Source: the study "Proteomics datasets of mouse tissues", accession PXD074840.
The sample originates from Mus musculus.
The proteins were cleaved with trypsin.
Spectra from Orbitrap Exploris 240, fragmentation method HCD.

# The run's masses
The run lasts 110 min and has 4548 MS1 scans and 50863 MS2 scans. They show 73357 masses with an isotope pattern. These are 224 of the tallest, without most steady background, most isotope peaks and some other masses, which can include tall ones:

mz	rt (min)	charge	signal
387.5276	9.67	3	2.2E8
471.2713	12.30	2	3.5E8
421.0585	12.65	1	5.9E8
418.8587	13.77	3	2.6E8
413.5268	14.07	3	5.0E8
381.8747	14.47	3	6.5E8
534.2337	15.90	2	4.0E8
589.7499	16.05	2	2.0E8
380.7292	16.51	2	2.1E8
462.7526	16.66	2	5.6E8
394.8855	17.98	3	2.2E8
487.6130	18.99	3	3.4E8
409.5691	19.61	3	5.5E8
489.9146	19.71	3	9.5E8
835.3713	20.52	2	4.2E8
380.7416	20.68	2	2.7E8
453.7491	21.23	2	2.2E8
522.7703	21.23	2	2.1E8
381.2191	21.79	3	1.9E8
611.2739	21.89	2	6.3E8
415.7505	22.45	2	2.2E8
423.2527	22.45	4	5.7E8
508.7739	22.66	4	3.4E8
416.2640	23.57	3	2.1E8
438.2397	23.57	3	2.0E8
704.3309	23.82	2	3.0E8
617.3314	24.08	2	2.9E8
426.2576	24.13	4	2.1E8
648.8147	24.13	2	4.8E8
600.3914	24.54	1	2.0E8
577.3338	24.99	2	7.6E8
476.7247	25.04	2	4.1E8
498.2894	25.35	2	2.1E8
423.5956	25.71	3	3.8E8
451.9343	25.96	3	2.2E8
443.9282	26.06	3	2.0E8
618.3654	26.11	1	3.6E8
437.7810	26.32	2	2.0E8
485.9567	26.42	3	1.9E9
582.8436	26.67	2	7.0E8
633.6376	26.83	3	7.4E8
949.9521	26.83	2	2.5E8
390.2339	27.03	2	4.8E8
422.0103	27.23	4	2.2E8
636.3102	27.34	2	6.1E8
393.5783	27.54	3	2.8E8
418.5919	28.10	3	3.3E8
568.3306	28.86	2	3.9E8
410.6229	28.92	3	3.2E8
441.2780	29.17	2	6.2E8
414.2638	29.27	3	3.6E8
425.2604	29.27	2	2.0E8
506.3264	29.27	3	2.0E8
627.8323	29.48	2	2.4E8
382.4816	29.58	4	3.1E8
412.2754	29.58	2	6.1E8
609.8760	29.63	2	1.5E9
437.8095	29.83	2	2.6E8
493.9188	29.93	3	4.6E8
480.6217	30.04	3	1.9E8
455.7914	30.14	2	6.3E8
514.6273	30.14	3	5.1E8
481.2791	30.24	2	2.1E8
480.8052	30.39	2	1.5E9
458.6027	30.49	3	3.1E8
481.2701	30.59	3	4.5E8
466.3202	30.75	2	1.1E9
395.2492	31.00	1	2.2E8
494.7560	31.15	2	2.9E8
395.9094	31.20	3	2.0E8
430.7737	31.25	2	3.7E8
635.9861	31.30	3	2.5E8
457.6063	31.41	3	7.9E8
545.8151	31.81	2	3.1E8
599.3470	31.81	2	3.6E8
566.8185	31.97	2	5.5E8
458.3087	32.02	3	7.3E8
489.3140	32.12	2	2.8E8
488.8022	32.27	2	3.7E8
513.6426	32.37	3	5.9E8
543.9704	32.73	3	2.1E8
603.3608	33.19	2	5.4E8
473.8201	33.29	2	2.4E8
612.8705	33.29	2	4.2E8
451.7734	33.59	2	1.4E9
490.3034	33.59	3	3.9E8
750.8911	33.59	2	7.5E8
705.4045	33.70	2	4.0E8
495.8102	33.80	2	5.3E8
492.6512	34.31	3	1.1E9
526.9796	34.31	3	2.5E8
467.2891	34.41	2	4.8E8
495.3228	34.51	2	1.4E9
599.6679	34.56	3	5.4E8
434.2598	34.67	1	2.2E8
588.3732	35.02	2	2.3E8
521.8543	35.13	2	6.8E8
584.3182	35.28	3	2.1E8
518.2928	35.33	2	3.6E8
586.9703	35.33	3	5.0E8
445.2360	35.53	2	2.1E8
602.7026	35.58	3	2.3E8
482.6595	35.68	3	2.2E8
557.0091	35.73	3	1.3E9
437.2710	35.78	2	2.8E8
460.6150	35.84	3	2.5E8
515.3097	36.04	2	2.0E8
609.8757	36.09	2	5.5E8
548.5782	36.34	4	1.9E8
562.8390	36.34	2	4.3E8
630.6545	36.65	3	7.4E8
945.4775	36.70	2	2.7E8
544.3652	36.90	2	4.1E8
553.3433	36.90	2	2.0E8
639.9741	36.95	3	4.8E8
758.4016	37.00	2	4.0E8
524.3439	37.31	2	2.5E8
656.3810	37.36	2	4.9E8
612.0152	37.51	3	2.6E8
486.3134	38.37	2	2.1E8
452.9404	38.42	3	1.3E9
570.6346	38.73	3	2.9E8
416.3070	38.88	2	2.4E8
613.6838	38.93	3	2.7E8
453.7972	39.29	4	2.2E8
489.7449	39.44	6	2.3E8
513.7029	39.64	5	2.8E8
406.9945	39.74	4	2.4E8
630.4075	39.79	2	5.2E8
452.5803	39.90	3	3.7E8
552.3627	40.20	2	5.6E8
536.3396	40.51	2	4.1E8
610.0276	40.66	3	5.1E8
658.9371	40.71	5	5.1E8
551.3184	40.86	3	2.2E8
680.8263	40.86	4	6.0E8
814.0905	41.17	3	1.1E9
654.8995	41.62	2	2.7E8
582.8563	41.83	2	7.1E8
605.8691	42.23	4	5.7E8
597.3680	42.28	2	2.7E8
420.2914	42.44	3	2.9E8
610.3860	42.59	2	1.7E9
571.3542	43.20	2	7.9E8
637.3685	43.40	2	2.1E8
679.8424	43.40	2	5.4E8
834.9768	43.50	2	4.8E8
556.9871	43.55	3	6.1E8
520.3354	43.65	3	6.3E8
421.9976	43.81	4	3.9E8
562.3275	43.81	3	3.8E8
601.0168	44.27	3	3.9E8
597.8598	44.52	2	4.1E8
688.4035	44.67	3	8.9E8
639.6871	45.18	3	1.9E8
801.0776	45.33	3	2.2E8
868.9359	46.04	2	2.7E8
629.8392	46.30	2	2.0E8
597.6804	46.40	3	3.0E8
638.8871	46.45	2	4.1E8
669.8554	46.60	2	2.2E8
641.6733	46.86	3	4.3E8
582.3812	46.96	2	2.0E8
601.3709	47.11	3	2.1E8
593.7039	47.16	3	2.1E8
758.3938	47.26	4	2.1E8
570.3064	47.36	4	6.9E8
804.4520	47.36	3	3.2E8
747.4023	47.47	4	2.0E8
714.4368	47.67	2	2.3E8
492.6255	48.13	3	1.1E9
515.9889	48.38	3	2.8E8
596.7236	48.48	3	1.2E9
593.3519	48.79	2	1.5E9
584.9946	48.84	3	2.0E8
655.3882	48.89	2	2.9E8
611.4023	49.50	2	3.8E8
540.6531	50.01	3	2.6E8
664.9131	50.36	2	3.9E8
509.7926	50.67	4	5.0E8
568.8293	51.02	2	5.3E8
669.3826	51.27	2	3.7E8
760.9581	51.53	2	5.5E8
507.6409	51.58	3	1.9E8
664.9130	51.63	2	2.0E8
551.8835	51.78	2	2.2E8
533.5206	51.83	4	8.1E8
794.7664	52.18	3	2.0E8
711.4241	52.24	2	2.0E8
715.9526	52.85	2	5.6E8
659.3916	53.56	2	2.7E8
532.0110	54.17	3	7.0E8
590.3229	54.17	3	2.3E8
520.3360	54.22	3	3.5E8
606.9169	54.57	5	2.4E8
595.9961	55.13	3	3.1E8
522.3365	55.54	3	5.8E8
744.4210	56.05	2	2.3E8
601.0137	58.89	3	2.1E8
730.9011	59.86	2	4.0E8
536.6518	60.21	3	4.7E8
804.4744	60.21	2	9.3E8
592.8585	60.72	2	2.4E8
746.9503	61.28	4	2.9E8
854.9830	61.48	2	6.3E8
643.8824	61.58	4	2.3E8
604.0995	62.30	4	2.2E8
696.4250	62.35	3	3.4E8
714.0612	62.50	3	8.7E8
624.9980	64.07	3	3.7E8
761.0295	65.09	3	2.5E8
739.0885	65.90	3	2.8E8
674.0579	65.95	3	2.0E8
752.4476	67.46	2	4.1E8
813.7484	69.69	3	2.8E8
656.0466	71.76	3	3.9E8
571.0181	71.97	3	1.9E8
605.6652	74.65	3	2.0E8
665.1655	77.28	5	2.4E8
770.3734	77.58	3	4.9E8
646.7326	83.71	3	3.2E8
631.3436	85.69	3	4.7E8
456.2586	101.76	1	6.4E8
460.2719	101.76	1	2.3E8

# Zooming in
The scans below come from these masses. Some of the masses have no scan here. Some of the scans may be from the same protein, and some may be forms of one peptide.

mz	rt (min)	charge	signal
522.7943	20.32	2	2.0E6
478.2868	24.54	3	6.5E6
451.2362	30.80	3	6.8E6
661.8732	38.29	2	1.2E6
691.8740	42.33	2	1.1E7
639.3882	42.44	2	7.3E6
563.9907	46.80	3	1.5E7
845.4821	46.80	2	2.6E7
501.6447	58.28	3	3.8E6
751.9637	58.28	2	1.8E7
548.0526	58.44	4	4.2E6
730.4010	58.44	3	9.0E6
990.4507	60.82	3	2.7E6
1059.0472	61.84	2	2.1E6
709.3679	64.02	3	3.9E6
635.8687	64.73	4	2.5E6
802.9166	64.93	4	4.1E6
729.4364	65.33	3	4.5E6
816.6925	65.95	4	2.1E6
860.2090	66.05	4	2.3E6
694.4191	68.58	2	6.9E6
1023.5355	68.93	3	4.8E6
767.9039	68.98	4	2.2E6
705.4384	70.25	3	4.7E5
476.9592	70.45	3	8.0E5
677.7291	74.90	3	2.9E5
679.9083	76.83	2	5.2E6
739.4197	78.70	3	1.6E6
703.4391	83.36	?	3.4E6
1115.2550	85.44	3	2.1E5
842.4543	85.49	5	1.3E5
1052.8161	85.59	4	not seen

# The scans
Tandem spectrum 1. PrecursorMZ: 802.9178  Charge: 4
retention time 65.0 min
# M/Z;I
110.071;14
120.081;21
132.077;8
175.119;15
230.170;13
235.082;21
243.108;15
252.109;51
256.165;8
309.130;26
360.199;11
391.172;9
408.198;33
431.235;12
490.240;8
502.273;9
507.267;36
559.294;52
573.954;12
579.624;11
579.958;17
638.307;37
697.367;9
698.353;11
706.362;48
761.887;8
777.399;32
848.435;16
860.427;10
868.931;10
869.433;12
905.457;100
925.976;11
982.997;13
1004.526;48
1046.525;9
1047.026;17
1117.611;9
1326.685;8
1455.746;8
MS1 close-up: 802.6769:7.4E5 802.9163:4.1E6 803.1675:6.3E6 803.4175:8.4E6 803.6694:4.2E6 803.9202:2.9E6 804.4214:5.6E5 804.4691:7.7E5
Top hit: NHGVVMPDANK[TMT6plex]ENTLNQLVGAAFGAAGQR
Confidence: near certain
Protein: Methylmalonate-semialdehyde/malonate-semialdehyde dehydrogenase [acylating], mitochondrial (Aldh6a1, Q9EQ20)
Marked peaks:
905.457  y10
559.294  y6
252.109  b2
1004.526  y11
706.362  y7
638.307  b6
507.267  b5
408.198  b4
777.399  y8
309.130  b3
235.082  b2-NH3
120.081  F immonium
1047.026  b17²⁺ isotope
579.958  b14³⁺ isotope
848.435  y9
175.119  y1
243.108  internal NQ
110.071  H immonium
230.170  whole tag
869.433  b14²⁺ isotope
431.235  y4
579.624  b14³⁺
360.199  y3
860.427  b14-NH3²⁺
868.931  b14²⁺
1117.611  y12
502.273  y5
1046.525  b17²⁺
391.172  b4-NH3
256.165  internal GVV
490.240  b5-NH3

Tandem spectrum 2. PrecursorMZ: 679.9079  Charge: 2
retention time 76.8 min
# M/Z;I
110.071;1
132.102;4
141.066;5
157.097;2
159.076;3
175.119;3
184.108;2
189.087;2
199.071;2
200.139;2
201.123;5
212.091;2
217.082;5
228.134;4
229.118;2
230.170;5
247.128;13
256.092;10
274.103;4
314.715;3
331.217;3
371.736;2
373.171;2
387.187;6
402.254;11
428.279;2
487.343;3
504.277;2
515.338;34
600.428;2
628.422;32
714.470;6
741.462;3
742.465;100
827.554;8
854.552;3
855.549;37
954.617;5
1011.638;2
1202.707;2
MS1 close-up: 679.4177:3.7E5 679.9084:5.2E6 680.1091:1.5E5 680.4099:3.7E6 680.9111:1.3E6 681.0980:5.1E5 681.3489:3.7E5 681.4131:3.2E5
Top hit: [TMT6plex]-TALLNLVGTDL
Confidence: near certain
Protein: Annexin A8 (Anxa8, O35640)
Marked peaks:
742.465  b5
855.549  b6
515.338  b3
628.422  b4
247.128  y2
402.254  b2
256.092  internal GTD-H2O
827.554  a6
387.187  y4-H2O
714.470  a5
141.066  internal GT-H2O
230.170  whole tag
954.617  b7
217.082  internal TD
228.134  internal LN
132.102  y1
274.103  internal GTD
487.343  a3
159.076  internal GT
331.217  b1
1011.638  b8
157.097  internal VG
229.118  y2-H2O
199.071  internal TD-H2O
189.087  internal TD-CO
200.139  internal LN-CO
373.171  internal VGTD
600.428  a4

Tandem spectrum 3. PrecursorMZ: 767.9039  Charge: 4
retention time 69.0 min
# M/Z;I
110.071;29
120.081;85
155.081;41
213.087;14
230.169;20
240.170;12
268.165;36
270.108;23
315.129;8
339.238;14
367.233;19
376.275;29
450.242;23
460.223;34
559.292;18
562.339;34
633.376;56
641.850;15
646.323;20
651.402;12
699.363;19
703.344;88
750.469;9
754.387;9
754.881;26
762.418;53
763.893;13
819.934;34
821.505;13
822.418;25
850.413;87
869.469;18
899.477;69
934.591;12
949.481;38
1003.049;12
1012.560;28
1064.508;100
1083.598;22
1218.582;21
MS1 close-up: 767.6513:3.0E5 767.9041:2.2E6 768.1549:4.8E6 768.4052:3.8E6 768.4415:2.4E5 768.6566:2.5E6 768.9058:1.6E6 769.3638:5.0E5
Top hit: [TMT6plex]-DDVSGFVDPGLVLQDAQALHEAGEK[TMT6plex]
Confidence: near certain
Protein: Annexin A8 (Anxa8, O35640)
Marked peaks:
1064.508  b8
703.344  b5
850.413  b6
120.081  F immonium
899.477  y6
633.376  y4
762.418  y5
155.081  internal PG
949.481  b7
268.165  internal PGL
819.934  y13²⁺
562.339  y3
460.223  b2
376.275  y1
110.071  H immonium
1012.560  y7
754.881  y12-NH3²⁺
822.418  a6
270.108  internal DPG
450.242  y6²⁺
1083.598  y8
1218.582  b10
230.169  whole tag
646.323  b4
699.363  y11²⁺
367.233  internal PGLV
869.469  y14²⁺
559.292  b3
641.850  y10²⁺
213.087  internal DP
1003.049  y17²⁺
754.387  y12-H2O²⁺
315.129  internal QDA

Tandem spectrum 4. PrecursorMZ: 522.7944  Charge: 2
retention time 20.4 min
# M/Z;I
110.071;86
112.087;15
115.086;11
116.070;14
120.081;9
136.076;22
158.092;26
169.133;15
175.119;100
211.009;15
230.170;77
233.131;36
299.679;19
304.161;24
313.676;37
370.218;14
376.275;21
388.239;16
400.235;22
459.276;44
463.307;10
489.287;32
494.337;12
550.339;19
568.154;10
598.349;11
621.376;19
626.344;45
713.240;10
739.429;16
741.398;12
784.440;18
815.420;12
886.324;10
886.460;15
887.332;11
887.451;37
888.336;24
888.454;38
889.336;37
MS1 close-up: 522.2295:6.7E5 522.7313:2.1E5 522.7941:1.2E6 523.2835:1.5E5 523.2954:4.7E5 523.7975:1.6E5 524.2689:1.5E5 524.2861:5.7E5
Top hit: [TMT6plex]-SATHLMR
Confidence: near certain
Protein: Annexin A8 (Anxa8, O35640)
Marked peaks:
175.119  y1
110.071  H immonium
230.170  whole tag
626.344  b4
313.676  b4²⁺
489.287  b3
158.092  y1-NH3
388.239  b2
739.429  b5
112.087  R-NH3 immonium
370.218  b5²⁺
598.349  a4

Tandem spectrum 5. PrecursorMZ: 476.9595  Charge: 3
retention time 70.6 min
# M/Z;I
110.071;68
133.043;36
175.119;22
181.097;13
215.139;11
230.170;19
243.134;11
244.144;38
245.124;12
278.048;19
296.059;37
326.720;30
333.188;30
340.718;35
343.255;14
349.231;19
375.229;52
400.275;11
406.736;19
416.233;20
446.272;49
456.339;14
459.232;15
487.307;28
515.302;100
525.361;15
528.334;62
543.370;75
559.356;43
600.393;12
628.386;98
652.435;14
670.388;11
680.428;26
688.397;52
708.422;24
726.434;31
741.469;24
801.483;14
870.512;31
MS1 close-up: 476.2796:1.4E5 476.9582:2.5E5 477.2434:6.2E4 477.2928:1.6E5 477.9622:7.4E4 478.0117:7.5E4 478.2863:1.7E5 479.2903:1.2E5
Top hit: [TMT6plex]-EGVIIEILASR
Confidence: near certain
Protein: Annexin A8 (Anxa8, O35640)
Marked peaks:
515.302  b3
628.386  b4
688.397  y6
446.272  y4
559.356  y5
870.512  b6
333.188  y3
487.307  a3
741.469  b5
175.119  y1
416.233  b2
230.170  whole tag
801.483  y7
245.124  y2-NH3
600.393  a4
670.388  y6-H2O
243.134  internal IE
215.139  internal IE-CO

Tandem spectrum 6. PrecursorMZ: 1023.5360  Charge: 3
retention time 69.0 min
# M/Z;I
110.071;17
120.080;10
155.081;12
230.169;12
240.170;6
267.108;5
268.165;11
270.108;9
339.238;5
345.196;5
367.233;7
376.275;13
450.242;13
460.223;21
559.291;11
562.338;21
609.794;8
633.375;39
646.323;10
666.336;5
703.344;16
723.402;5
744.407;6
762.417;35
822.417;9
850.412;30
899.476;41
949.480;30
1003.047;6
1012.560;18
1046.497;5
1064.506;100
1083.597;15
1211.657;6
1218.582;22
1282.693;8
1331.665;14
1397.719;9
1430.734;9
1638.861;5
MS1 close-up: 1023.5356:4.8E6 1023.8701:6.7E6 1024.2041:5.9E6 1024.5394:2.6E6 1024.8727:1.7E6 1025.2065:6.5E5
The same neutral mass as scan 3, in a different charge state and at about the same time. The peaks in common include that scan's y3, y4, y5, y6, y6²⁺, y7, y8 and y17²⁺.
Top hit: [TMT6plex]-DDVSGFVDPGLVLQDAQALHEAGEK[TMT6plex]
Confidence: near certain
Protein: Annexin A8 (Anxa8, O35640)
Marked peaks:
1064.506  b8
899.476  y6
633.375  y4
762.417  y5
949.480  b7
850.412  b6
1218.582  b10
562.338  y3
460.223  b2
1012.560  y7
110.071  H immonium
703.344  b5
1083.597  y8
1331.665  b11
376.275  y1
450.242  y6²⁺
230.169  whole tag
155.081  internal PG
268.165  internal PGL
559.291  b3
120.080  F immonium
646.323  b4
270.108  internal DPG
1397.719  y11
1430.734  b12
822.417  a6
1282.693  y10
367.233  internal PGLV
1003.047  y17²⁺
1211.657  y9
744.407  y5-H2O
345.196  b1
1638.861  y13
267.108  internal HE
1046.497  b8-H2O

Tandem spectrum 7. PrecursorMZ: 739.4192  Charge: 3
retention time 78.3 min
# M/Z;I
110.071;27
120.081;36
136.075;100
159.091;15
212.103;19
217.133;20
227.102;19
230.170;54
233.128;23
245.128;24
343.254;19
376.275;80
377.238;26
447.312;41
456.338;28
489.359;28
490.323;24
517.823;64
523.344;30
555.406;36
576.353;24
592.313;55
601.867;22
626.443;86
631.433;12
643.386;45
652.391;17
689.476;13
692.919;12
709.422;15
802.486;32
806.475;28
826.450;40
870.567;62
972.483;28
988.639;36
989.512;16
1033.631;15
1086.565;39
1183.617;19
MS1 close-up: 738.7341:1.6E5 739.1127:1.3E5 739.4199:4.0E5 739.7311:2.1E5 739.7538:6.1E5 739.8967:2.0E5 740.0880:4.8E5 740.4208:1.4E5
Top hit: [TMT6plex]-LIVALMYPPYSYEAK[TMT6plex]
Confidence: near certain
Protein: Annexin A8 (Anxa8, O35640)
Marked peaks:
136.075  Y immonium
626.443  b4
376.275  y1
870.567  b6
592.313  y8²⁺
230.170  whole tag
447.312  y2
826.450  y5
1086.565  y7
555.406  b3
972.483  y6-NH3
456.338  b2
576.353  y3
1183.617  y8
343.254  b1
989.512  y6
1033.631  b7

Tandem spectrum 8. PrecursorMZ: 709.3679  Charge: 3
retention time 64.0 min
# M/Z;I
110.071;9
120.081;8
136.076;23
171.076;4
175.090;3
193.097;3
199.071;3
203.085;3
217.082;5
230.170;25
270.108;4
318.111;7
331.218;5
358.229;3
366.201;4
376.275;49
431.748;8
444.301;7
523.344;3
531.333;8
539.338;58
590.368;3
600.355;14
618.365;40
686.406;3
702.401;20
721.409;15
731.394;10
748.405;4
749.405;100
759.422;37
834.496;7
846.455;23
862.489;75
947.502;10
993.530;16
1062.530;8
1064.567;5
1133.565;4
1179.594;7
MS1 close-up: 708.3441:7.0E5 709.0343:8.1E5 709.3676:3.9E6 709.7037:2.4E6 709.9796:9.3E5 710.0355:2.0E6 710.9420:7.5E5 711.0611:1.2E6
Top hit: [TMT6plex]-TLSSMIMADTSGYYK[TMT6plex]
Confidence: near certain
Protein: Annexin A8 (Anxa8, O35640)
Marked peaks:
749.405  b5
862.489  b6
539.338  y2
376.275  y1
618.365  b4
759.422  y4
230.170  whole tag
846.455  y5
136.076  Y immonium
702.401  y3
993.530  b7
721.409  a5
600.355  b4-H2O
947.502  y6
731.394  b5-H2O
1062.530  y7
531.333  b3
834.496  a6
1179.594  b9
444.301  b2
318.111  internal MAD
1064.567  b8
217.082  internal DT
331.218  b1
1133.565  y8
203.085  internal MA
175.090  internal MA-CO
590.368  a4
199.071  internal DT-H2O

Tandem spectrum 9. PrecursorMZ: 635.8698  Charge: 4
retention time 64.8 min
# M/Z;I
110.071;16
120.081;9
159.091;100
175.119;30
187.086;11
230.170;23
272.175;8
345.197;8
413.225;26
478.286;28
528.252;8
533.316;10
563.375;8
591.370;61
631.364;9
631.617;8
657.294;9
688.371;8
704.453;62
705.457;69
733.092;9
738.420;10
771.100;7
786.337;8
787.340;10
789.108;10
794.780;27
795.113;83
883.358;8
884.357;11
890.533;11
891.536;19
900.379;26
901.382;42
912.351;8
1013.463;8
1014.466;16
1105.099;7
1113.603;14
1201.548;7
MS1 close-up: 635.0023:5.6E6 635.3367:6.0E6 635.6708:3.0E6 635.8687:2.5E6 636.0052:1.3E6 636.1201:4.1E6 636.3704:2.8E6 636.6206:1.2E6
Top hit: [TMT6plex]-DLTETLK[TMT6plex]SELSGK[TMT6plex]FER
Confidence: very likely
Protein: Annexin A8 (Anxa8, O35640)
Marked peaks:
175.119  y1
230.170  whole tag
533.316  y7²⁺
738.420  b9²⁺
120.081  F immonium
631.364  prec-H2O⁴⁺
631.617  prec-NH3⁴⁺
688.371  b4
345.197  b1
Likely also present: [TMT6plex]-TFLIWINEEDHTR (3+, m/z 635.00): y3 413.225, b2 478.286, y4 528.252, b3 591.370, y5 657.294, b4 704.453, y6 786.337, b5 890.533, y7 900.379, y8 1013.463

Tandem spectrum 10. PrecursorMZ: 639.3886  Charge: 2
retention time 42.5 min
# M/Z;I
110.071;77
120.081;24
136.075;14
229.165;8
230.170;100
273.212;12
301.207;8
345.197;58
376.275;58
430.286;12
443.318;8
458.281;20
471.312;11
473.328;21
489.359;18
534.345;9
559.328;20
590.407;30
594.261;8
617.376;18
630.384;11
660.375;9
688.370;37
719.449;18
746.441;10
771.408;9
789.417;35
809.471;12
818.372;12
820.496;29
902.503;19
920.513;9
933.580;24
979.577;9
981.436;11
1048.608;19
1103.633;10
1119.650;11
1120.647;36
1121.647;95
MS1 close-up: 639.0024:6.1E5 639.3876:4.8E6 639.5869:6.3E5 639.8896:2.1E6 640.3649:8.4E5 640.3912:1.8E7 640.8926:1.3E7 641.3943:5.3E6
Top hit: [TMT6plex]-DLTETLK[TMT6plex]
Confidence: near certain
Protein: Annexin A8 (Anxa8, O35640)
Marked peaks:
230.170  whole tag
376.275  y1
345.197  b1
688.370  b4
789.417  b5
590.407  y3
820.496  y5
933.580  y6
458.281  b2
559.328  b3
902.503  b6
489.359  y2
719.449  y4
430.286  a2
630.384  prec-H2O²⁺
771.408  b5-H2O
660.375  a4

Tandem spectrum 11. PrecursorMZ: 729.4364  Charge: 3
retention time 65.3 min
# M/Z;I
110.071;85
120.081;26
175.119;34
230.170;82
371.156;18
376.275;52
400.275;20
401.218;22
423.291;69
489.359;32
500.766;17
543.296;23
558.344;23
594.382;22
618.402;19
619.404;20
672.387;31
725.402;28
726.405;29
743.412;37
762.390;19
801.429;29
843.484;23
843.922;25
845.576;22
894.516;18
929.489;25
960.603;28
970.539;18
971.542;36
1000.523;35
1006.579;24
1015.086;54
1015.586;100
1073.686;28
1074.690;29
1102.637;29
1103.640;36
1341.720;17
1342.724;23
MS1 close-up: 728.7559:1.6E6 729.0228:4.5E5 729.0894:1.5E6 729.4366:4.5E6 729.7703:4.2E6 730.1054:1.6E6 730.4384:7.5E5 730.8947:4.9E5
Top hit: [TMT6plex]-GIGTNEQAIIDVLTK[TMT6plex]R
Confidence: near certain
Protein: Annexin A8 (Anxa8, O35640)
Marked peaks:
230.170  whole tag
423.291  y5²⁺
1000.523  b8
175.119  y1
672.387  b5
1074.690  y7 isotope
801.429  b6
1073.686  y7
960.603  y6
929.489  b7
1342.724  b11 isotope
558.344  b4
845.576  y5
400.275  b2
1341.720  b11
Likely also present: [TMT6plex]-TPDLSVQLPSADLELK[TMT6plex] (3+, m/z 728.76): y1 376.275, y2 489.359, b3 543.296, y3 618.402, b5 743.412, b7 970.539

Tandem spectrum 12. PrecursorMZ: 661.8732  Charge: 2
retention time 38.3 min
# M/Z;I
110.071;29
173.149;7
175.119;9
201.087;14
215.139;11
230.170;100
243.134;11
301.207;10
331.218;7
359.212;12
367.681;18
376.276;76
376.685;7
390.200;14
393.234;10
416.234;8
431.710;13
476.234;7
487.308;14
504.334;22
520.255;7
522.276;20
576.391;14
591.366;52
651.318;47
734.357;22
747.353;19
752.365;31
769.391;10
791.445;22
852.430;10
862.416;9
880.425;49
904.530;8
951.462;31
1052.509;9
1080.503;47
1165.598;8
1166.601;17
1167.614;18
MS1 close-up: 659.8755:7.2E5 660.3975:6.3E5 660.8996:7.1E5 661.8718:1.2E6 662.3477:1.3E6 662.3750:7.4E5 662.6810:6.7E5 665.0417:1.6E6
Top hit: [TMT6plex]-C[Carbamidomethyl]IEDSIK[TMT6plex]
Confidence: very likely
Protein: Annexin A8 (Anxa8, O35640)
Marked peaks:
230.170  whole tag
376.276  y1
747.353  b4
576.391  y3
390.200  b1

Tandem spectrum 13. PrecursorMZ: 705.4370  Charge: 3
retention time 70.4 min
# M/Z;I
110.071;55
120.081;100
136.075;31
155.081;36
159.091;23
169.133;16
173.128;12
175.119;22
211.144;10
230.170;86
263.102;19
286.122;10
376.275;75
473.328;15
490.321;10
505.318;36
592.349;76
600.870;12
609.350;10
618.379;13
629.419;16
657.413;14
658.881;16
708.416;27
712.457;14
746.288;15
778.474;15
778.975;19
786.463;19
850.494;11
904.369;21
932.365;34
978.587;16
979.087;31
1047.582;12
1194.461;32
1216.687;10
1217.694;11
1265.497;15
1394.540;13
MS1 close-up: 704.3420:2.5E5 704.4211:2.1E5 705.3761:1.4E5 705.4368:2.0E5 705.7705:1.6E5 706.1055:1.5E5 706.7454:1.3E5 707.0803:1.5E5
Top hit: [TMT6plex]-GLGTK[TMT6plex]EGVIIEILASR
Confidence: very likely
Protein: Annexin A8 (Anxa8, O35640)
Marked peaks:
230.170  whole tag
175.119  y1
778.975  y12²⁺
778.474  b11²⁺
657.413  b9²⁺
600.870  b8²⁺

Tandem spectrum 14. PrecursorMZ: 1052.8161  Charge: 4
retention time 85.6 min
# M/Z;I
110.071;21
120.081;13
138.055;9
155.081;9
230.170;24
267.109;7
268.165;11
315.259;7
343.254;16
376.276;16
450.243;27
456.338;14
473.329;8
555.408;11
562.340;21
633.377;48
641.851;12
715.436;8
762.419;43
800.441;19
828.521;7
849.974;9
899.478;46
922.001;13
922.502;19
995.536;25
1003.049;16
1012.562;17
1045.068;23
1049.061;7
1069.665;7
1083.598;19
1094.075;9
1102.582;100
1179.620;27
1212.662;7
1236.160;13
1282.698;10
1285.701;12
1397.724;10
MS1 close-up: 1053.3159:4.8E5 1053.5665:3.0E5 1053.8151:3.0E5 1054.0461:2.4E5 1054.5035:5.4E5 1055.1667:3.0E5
Compared with scan 3, this peptide measures about 1139.65 Da heavier. Recurring here: scan 3's y4, y5, y6, y6²⁺, y7, y8, y10²⁺ and y17²⁺.
Top hit: [TMT6plex]-ILVC[Carbamidomethyl]LLQGSRDDVSGFVDPGLVLQDAQALHEAGEK[TMT6plex]
Confidence: near certain
Protein: Annexin A8 (Anxa8, O35640)
Marked peaks:
1102.582  b18²⁺
633.377  y4
899.478  y6
762.419  y5
1179.620  b20²⁺
450.243  y6²⁺
995.536  b16²⁺
230.170  whole tag
1045.068  b17²⁺
562.340  y3
110.071  H immonium
922.502  b15²⁺ isotope
1083.598  y8
800.441  b12²⁺
1012.562  y7
1003.049  y17²⁺
343.254  b1
376.276  y1
456.338  b2
120.081  F immonium
1236.160  b21²⁺
922.001  b15²⁺
641.851  y10²⁺
1285.701  b22²⁺
555.408  b3
268.165  internal PGL
1397.724  y11
1282.698  y10
849.974  b13²⁺
155.081  internal PG
1094.075  b18-NH3²⁺
715.436  b4
1069.665  b7
315.259  a1
828.521  b5
267.109  internal HE

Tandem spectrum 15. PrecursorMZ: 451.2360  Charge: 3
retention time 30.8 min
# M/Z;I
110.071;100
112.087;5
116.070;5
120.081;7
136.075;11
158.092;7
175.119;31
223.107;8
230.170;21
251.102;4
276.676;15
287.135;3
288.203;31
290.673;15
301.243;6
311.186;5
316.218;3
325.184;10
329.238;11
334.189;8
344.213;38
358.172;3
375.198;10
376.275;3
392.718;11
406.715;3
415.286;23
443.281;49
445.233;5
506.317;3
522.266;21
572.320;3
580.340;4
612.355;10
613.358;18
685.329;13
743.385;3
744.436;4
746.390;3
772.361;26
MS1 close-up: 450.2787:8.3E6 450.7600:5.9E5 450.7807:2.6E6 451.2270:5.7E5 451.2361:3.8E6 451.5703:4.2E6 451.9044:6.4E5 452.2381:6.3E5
Top hit: [TMT6plex]-NVHSYFAER
Confidence: near certain
Protein: Annexin A8 (Anxa8, O35640)
Marked peaks:
110.071  H immonium
443.281  b2
344.213  b1
175.119  y1
772.361  y6
415.286  a2
522.266  y4
230.170  whole tag
290.673  b3²⁺
685.329  y5
136.075  Y immonium
325.184  b4-H2O²⁺
375.198  y3
334.189  b4²⁺
223.107  internal SY-CO
120.081  F immonium
158.092  y1-NH3
445.233  prec-H2O³⁺
112.087  R-NH3 immonium
251.102  internal SY
580.340  b3
287.135  y2-NH3
406.715  b5-H2O²⁺
316.218  a1
358.172  y3-NH3

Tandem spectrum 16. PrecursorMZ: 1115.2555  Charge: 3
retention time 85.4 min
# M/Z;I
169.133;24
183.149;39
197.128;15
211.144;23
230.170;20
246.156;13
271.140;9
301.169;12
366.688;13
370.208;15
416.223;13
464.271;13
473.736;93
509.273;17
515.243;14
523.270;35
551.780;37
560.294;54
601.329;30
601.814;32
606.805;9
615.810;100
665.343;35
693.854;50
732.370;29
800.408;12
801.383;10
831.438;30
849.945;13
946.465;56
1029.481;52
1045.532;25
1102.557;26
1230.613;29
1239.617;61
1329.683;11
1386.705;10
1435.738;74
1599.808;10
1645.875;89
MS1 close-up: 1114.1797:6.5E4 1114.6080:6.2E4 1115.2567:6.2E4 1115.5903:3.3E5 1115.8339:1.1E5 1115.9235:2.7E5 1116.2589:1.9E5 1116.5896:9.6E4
Top hit: [TMT6plex]-YAHMVDVGQVGVNVPIPVPLPMFSFTGSR
Confidence: near certain
Protein: Methylmalonate-semialdehyde/malonate-semialdehyde dehydrogenase [acylating], mitochondrial (Aldh6a1, Q9EQ20)
Marked peaks:
615.810  b9²⁺
473.736  b6²⁺
1645.875  y15
1435.738  y13
1239.617  y11
946.465  b6
1029.481  y9
693.854  b11²⁺
183.149  internal PI-CO
551.780  b8²⁺
665.343  b10²⁺
523.270  b7²⁺
601.329  b3
831.438  b5
732.370  b4
1230.613  b9
1102.557  b8
1045.532  b7
169.133  internal VP-CO
211.144  internal PI
230.170  whole tag
370.208  internal VGVN
197.128  internal VP
515.243  y9²⁺
366.688  b4²⁺
464.271  b2
416.223  b5²⁺
849.945  b14²⁺
301.169  b3²⁺
800.408  b13²⁺
1329.683  b10
1599.808  b13
1386.705  b11
801.383  y7
606.805  b9-H2O²⁺
271.140  internal GVN

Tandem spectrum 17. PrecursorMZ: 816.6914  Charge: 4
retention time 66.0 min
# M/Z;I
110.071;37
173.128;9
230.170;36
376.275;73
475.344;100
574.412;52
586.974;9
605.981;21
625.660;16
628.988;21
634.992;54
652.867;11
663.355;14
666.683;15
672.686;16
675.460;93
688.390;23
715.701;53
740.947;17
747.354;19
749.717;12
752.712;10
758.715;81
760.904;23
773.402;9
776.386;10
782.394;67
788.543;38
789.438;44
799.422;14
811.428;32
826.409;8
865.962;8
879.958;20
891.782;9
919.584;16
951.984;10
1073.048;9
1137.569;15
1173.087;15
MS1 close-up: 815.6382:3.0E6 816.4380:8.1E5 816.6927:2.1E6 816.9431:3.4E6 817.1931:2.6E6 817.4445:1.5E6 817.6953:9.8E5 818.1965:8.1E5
Top hit: [TMT6plex]-C[Carbamidomethyl]IEDSIK[TMT6plex]SETHGSLEEAMLTVVK[TMT6plex]
Confidence: near certain
Protein: Annexin A8 (Anxa8, O35640)
Marked peaks:
475.344  y2
675.460  y4
758.715  b16³⁺
376.275  y1
782.394  b17³⁺
634.992  b13³⁺
715.701  b15³⁺
574.412  y3
788.543  y5
110.071  H immonium
230.170  whole tag
811.428  b10²⁺
760.904  b9²⁺
605.981  b12³⁺
879.958  b11²⁺
747.354  b4
919.584  y6
672.686  b14³⁺
1173.087  b17²⁺
1137.569  b16²⁺
652.867  b7²⁺
951.984  b13²⁺
1073.048  b15²⁺
586.974  b11³⁺

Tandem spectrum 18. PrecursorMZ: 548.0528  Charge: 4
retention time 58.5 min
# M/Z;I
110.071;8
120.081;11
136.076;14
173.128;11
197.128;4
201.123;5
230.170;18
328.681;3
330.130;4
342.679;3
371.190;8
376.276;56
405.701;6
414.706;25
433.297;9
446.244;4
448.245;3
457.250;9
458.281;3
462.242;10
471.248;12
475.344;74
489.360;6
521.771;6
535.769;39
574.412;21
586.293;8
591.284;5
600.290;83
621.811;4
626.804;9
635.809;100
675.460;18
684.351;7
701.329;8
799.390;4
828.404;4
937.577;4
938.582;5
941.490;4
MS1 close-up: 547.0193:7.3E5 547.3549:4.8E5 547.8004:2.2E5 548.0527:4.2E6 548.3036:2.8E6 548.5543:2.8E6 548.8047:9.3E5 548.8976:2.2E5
Against scan 17, this peptide measures about 1074.55 Da lighter. The peaks in common include scan 17's y1, y2, y3 and y4. Shifted by that mass, divided by the ion's charge: scan 17's b11²⁺ to 342.679 (b4²⁺ here), b13²⁺ to 414.706 (b6²⁺ here), b15²⁺ to 535.769 (b8²⁺ here), b16²⁺ to 600.290 (b9²⁺ here), b17²⁺ to 635.809 (b10²⁺ here).
Top hit: [TMT6plex]-SETHGSLEEAMLTVVK[TMT6plex]
Confidence: near certain
Protein: Annexin A8 (Anxa8, O35640)
Marked peaks:
635.809  b10²⁺
600.290  b9²⁺
475.344  y2
376.276  y1
535.769  b8²⁺
414.706  b6²⁺
574.412  y3
675.460  y4
230.170  whole tag
471.248  b7²⁺
173.128  internal SL-CO
462.242  b7-H2O²⁺
626.804  b10-H2O²⁺
110.071  H immonium
371.190  b5²⁺
701.329  b11²⁺
684.351  b4
405.701  b6-H2O²⁺
591.284  b9-H2O²⁺
201.123  internal SL
828.404  b6
941.490  b7
799.390  b13-H2O²⁺
330.130  internal EEA
446.244  b2
342.679  b4²⁺

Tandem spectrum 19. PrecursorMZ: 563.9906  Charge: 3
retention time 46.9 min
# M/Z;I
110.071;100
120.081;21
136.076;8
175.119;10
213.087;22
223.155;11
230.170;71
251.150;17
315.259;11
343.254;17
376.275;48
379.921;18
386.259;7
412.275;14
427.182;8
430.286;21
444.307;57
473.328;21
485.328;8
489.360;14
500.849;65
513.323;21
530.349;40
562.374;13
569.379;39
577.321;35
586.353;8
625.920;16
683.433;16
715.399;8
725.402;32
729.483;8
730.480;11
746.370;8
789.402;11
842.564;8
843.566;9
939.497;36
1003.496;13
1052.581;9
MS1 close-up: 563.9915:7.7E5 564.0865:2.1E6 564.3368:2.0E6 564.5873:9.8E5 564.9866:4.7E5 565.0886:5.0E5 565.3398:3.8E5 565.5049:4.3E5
Top hit: [TMT6plex]-AWVEQEGVSVK[TMT6plex]
Confidence: very likely
Protein: Annexin A8 (Anxa8, O35640)
Marked peaks:
230.170  whole tag
376.275  y1
562.374  y3
715.399  b4
586.353  b3

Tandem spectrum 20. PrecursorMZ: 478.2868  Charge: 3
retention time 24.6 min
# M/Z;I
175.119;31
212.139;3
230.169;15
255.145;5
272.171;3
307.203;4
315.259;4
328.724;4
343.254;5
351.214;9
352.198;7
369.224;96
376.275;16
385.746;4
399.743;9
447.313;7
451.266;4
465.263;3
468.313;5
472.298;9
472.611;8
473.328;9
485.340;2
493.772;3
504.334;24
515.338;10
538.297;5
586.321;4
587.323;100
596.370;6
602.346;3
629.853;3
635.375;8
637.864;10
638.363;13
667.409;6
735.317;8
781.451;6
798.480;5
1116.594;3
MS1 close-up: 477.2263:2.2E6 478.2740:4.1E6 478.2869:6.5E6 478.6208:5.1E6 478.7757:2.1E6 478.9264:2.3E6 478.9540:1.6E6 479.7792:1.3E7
Top hit: [TMT6plex]-RVQANMGAK[TMT6plex]
Confidence: near certain
Protein: Methylmalonate-semialdehyde/malonate-semialdehyde dehydrogenase [acylating], mitochondrial (Aldh6a1, Q9EQ20)
Marked peaks:
504.334  y3
376.275  y1
230.169  whole tag
399.743  b5²⁺
472.611  prec-NH3³⁺
635.375  y4
447.313  y2
596.370  b3-NH3
781.451  b5-NH3
667.409  b4-NH3
798.480  b5
468.313  b2-NH3
307.203  b3²⁺
465.263  b6²⁺
493.772  b7²⁺
485.340  b2

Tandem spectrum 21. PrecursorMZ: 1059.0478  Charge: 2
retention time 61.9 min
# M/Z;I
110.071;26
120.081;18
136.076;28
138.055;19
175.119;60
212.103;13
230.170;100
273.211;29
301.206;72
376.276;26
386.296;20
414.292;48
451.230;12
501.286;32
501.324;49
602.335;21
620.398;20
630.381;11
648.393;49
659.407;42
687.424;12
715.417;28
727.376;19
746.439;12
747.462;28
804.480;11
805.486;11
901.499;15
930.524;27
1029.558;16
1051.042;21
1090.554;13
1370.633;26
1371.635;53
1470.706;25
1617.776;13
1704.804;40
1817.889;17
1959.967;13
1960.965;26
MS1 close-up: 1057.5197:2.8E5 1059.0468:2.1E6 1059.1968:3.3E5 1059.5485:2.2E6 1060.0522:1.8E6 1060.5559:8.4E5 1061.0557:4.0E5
Top hit: [TMT6plex]-AISFVGSNQAGEYIFER
Confidence: near certain
Protein: Methylmalonate-semialdehyde/malonate-semialdehyde dehydrogenase [acylating], mitochondrial (Aldh6a1, Q9EQ20)
Marked peaks:
230.170  whole tag
301.206  b1
175.119  y1
501.324  b3
648.393  b4
414.292  b2
273.211  a1
136.076  Y immonium
747.462  b5
1370.633  y12
386.296  a2
620.398  a4
727.376  y5
120.081  F immonium
451.230  y3
630.381  b4-H2O
805.486  b6 isotope
804.480  b6

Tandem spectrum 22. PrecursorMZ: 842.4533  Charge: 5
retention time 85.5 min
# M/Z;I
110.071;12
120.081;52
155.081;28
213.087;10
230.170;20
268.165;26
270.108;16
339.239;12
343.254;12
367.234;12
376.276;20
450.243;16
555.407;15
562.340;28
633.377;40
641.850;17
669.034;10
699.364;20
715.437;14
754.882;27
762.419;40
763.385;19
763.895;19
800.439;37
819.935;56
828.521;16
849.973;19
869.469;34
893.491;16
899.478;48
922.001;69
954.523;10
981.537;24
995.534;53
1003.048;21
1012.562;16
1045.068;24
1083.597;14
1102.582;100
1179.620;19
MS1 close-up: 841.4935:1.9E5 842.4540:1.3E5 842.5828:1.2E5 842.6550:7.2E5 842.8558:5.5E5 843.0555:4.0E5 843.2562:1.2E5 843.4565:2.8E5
Same neutral mass as scan 14, at another charge and at about the same time. Shared peaks include scan 14's y4, y5, y6, y6²⁺, y7, y8, y10²⁺ and y17²⁺.
Top hit: [TMT6plex]-ILVC[Carbamidomethyl]LLQGSRDDVSGFVDPGLVLQDAQALHEAGEK[TMT6plex]
Confidence: near certain
Protein: Annexin A8 (Anxa8, O35640)
Marked peaks:
1102.582  b18²⁺
922.001  b15²⁺
819.935  y13²⁺
995.534  b16²⁺
120.081  F immonium
899.478  y6
633.377  y4
762.419  y5
800.439  b12²⁺
869.469  y14²⁺
562.340  y3
155.081  internal PG
754.882  y12-NH3²⁺
268.165  internal PGL
1045.068  b17²⁺
1003.048  y17²⁺
230.170  whole tag
376.276  y1
699.364  y11²⁺
1179.620  b20²⁺
849.973  b13²⁺
641.850  y10²⁺
893.491  b14²⁺
1012.562  y7
450.243  y6²⁺
828.521  b5
270.108  internal DPG
555.407  b3
715.437  b4
1083.597  y8
343.254  b1
110.071  H immonium
367.234  internal PGLV
954.523  y16²⁺
213.087  internal DP
669.034  y17³⁺

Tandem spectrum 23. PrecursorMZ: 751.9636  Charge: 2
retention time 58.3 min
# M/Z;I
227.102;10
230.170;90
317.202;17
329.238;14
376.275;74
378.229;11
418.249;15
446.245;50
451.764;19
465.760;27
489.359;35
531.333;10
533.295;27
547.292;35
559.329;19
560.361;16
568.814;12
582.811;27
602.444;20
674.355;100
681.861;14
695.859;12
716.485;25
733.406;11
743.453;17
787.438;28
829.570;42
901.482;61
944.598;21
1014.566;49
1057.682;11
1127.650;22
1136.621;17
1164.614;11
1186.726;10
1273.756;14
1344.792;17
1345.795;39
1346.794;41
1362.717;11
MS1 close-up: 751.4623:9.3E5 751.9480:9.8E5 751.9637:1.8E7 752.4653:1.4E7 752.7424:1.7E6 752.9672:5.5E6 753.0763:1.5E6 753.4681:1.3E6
Top hit: [TMT6plex]-SEIDLNLIK[TMT6plex]
Confidence: near certain
Protein: Annexin A8 (Anxa8, O35640)
Marked peaks:
674.355  b4
230.170  whole tag
376.275  y1
901.482  b6
446.245  b2
1014.566  b7
829.570  y5
489.359  y2
787.438  b5
716.485  y4
1127.650  b8
944.598  y6
602.444  y3
559.329  b3
317.202  b1
743.453  prec-NH3²⁺
418.249  a2
1057.682  y7
1186.726  y8
531.333  a3

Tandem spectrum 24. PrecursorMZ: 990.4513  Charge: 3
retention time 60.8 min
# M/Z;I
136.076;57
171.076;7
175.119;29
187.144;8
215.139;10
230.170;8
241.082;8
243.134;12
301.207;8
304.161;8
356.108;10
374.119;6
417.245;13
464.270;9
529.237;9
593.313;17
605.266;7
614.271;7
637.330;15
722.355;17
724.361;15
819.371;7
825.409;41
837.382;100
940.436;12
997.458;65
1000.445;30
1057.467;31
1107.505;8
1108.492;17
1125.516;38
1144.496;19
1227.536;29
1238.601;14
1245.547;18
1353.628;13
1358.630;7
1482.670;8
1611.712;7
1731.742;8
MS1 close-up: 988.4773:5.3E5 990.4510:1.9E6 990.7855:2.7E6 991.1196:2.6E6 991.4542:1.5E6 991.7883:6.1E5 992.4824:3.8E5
Top hit: [TMT6plex]-AYEEDYGSTLEEDIQGDTSGYLER
Confidence: near certain
Protein: Annexin A8 (Anxa8, O35640)
Marked peaks:
837.382  b5
997.458  y9
136.076  Y immonium
825.409  y7
1125.516  y10
1057.467  b7
1000.445  b6
175.119  y1
1227.536  b9-H2O
1144.496  b8
1245.547  b9
1108.492  y10-NH3
722.355  b4
593.313  b3
724.361  y6
637.330  y5
1238.601  y11
417.245  y3
1353.628  y12
243.134  internal LE
940.436  y8
215.139  internal TL
356.108  internal EED-H2O
464.270  b2
304.161  y2
1107.505  y10-H2O
1482.670  y13
301.207  b1
1731.742  b13
230.170  whole tag
187.144  internal TL-CO
1611.712  y14
819.371  b5-H2O
1358.630  b10
374.119  internal EED

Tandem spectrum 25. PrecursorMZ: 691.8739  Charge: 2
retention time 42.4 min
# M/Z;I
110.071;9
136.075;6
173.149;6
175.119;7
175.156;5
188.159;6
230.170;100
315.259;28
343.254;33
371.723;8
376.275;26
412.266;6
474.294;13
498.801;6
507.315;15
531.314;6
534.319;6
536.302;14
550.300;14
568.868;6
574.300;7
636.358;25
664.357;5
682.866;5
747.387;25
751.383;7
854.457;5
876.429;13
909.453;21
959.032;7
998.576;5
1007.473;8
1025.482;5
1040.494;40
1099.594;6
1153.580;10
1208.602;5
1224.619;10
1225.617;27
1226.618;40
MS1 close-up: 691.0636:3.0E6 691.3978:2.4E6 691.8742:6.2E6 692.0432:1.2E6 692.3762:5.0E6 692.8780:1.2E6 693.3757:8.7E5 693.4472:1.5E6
Top hit: [TMT6plex]-IMGTDEMK[TMT6plex]
Confidence: near certain
Protein: Annexin A8 (Anxa8, O35640)
Marked peaks:
230.170  whole tag
1040.494  y7
343.254  b1
315.259  a1
376.275  y1
636.358  y3
747.387  b5
909.453  y6
507.315  y2
876.429  b6
474.294  b2
1007.473  b7
751.383  y4
531.314  b3
682.866  prec-H2O²⁺

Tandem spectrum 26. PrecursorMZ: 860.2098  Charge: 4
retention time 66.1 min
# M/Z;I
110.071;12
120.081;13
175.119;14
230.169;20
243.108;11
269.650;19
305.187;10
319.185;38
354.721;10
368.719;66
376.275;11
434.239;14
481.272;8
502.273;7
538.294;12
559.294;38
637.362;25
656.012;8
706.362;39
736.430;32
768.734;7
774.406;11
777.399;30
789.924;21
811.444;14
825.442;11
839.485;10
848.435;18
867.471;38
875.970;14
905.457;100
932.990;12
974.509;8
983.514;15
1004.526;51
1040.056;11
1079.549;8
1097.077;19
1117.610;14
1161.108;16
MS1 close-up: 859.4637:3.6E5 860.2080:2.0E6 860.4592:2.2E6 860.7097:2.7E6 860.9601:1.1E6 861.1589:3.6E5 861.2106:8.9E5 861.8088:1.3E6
Against scan 1, the neutral mass is about 229.17 Da heavier. The peaks in common include scan 1's y5, y6, y7, y8, y9, y10, y11 and y12. Shifted by that mass: that scan's b2 to 481.272, b3 to 538.294, b4 to 637.362, b5 to 736.430, b6 to 867.471.
Top hit: [TMT6plex]-NHGVVMPDANK[TMT6plex]ENTLNQLVGAAFGAAGQR
Confidence: near certain
Protein: Methylmalonate-semialdehyde/malonate-semialdehyde dehydrogenase [acylating], mitochondrial (Aldh6a1, Q9EQ20)
Marked peaks:
905.457  y10
368.719  b5²⁺
1004.526  y11
706.362  y7
867.471  b6
559.294  y6
319.185  b4²⁺
736.430  b5
777.399  y8
637.362  b4
230.169  whole tag
269.650  b3²⁺
1097.077  b16²⁺
848.435  y9
1161.108  b17²⁺
983.514  b14²⁺
175.119  y1
811.444  b11²⁺
434.239  b6²⁺
875.970  b12²⁺
1117.610  y12
120.081  F immonium
932.990  b13²⁺
110.071  H immonium
538.294  b3
774.406  b17³⁺
825.442  y22³⁺
1040.056  b15²⁺
243.108  internal NQ
1079.549  b8
656.012  b14³⁺
974.509  b14-H2O²⁺
481.272  b2
502.273  y5

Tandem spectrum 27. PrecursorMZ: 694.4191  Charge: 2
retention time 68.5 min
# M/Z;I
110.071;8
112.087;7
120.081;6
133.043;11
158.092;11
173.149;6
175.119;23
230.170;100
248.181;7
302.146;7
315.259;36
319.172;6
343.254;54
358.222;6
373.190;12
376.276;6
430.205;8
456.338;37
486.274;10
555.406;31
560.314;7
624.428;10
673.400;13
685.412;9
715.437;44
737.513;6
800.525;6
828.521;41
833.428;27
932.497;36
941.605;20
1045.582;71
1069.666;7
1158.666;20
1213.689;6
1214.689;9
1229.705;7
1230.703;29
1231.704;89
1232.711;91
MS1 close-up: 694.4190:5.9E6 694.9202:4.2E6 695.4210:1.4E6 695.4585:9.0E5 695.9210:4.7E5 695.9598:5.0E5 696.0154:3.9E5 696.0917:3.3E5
Relative to scan 22, this peptide measures about 2820.41 Da lighter. Shared peaks include that scan's b1, b3, b4 and b5.
Top hit: [TMT6plex]-ILVC[Carbamidomethyl]LLQGSR
Confidence: near certain
Protein: Annexin A8 (Anxa8, O35640)
Marked peaks:
230.170  whole tag
1045.582  y9
343.254  b1
715.437  b4
828.521  b5
456.338  b2
315.259  a1
932.497  y8
555.406  b3
833.428  y7
175.119  y1
941.605  b6
673.400  y6
373.190  internal LVC[Carbamidomethyl]
133.043  C(cam) immonium
158.092  y1-NH3
486.274  internal LVC[Carbamidomethyl]L
685.412  prec-H2O²⁺
430.205  y4-NH3
560.314  y5
302.146  y3-NH3
112.087  R-NH3 immonium
1069.666  b7
800.525  a5
319.172  y3

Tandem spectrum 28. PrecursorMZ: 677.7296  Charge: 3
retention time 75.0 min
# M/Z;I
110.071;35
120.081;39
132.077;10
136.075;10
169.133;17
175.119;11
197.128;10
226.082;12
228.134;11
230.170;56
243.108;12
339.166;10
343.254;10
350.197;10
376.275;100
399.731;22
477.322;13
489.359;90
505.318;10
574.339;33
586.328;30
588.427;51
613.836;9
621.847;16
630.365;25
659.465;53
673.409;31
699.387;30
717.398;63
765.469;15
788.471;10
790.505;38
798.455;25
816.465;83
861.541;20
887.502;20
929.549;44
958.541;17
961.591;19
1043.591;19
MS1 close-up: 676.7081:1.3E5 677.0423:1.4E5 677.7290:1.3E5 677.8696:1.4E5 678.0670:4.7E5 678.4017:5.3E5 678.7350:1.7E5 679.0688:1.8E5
Top hit: no peptide assigned

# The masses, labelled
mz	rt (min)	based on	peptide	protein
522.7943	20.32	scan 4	[TMT6plex]-SATHLMR	Anxa8
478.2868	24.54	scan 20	[TMT6plex]-RVQANMGAK[TMT6plex]	Aldh6a1
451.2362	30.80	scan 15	[TMT6plex]-NVHSYFAER	Anxa8
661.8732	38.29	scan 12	[TMT6plex]-C[Carbamidomethyl]IEDSIK[TMT6plex]	Anxa8
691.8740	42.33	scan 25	[TMT6plex]-IMGTDEMK[TMT6plex]	Anxa8
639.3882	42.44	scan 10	[TMT6plex]-DLTETLK[TMT6plex]	Anxa8
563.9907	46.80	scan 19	[TMT6plex]-AWVEQEGVSVK[TMT6plex]	Anxa8
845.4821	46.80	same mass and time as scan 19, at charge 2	[TMT6plex]-AWVEQEGVSVK[TMT6plex]	Anxa8
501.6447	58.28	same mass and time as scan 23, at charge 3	[TMT6plex]-SEIDLNLIK[TMT6plex]	Anxa8
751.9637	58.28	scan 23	[TMT6plex]-SEIDLNLIK[TMT6plex]	Anxa8
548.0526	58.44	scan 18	[TMT6plex]-SETHGSLEEAMLTVVK[TMT6plex]	Anxa8
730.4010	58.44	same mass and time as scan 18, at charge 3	[TMT6plex]-SETHGSLEEAMLTVVK[TMT6plex]	Anxa8
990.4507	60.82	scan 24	[TMT6plex]-AYEEDYGSTLEEDIQGDTSGYLER	Anxa8
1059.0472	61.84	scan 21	[TMT6plex]-AISFVGSNQAGEYIFER	Aldh6a1
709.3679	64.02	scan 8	[TMT6plex]-TLSSMIMADTSGYYK[TMT6plex]	Anxa8
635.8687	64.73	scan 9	[TMT6plex]-DLTETLK[TMT6plex]SELSGK[TMT6plex]FER	Anxa8
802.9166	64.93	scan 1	NHGVVMPDANK[TMT6plex]ENTLNQLVGAAFGAAGQR	Aldh6a1
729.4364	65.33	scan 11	[TMT6plex]-GIGTNEQAIIDVLTK[TMT6plex]R	Anxa8
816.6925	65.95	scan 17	[TMT6plex]-C[Carbamidomethyl]IEDSIK[TMT6plex]SETHGSLEEAMLTVVK[TMT6plex]	Anxa8
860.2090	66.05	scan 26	[TMT6plex]-NHGVVMPDANK[TMT6plex]ENTLNQLVGAAFGAAGQR	Aldh6a1
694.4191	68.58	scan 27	[TMT6plex]-ILVC[Carbamidomethyl]LLQGSR	Anxa8
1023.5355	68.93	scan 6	[TMT6plex]-DDVSGFVDPGLVLQDAQALHEAGEK[TMT6plex]	Anxa8
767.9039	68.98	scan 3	[TMT6plex]-DDVSGFVDPGLVLQDAQALHEAGEK[TMT6plex]	Anxa8
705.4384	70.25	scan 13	[TMT6plex]-GLGTK[TMT6plex]EGVIIEILASR	Anxa8
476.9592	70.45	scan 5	[TMT6plex]-EGVIIEILASR	Anxa8
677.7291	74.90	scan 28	unassigned	-
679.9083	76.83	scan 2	[TMT6plex]-TALLNLVGTDL	Anxa8
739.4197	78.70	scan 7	[TMT6plex]-LIVALMYPPYSYEAK[TMT6plex]	Anxa8
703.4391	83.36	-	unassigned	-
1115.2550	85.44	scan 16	[TMT6plex]-YAHMVDVGQVGVNVPIPVPLPMFSFTGSR	Aldh6a1
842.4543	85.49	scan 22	[TMT6plex]-ILVC[Carbamidomethyl]LLQGSRDDVSGFVDPGLVLQDAQALHEAGEK[TMT6plex]	Anxa8
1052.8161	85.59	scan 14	[TMT6plex]-ILVC[Carbamidomethyl]LLQGSRDDVSGFVDPGLVLQDAQALHEAGEK[TMT6plex]	Anxa8

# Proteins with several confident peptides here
- Scans 1, 16, 20, 21 and 26: 4 peptides of Methylmalonate-semialdehyde/malonate-semialdehyde dehydrogenase [acylating], mitochondrial (Aldh6a1, Q9EQ20). These scans cover residues 256-272, 279-316 and 460-488 of its 535 residues.
- Scans 2, 3, 4, 5, 6, 7, 8, 9, 10, 11, 12, 13, 14, 15, 17, 18, 19, 22, 23, 24, 25 and 27: 20 peptides of Annexin A8 (Anxa8, O35640). These scans cover residues 6-16, 36-51, 70-100, 108-123, 134-200, 209-215, 227-249, 253-261, 284-292 and 302-327 of its 327 residues.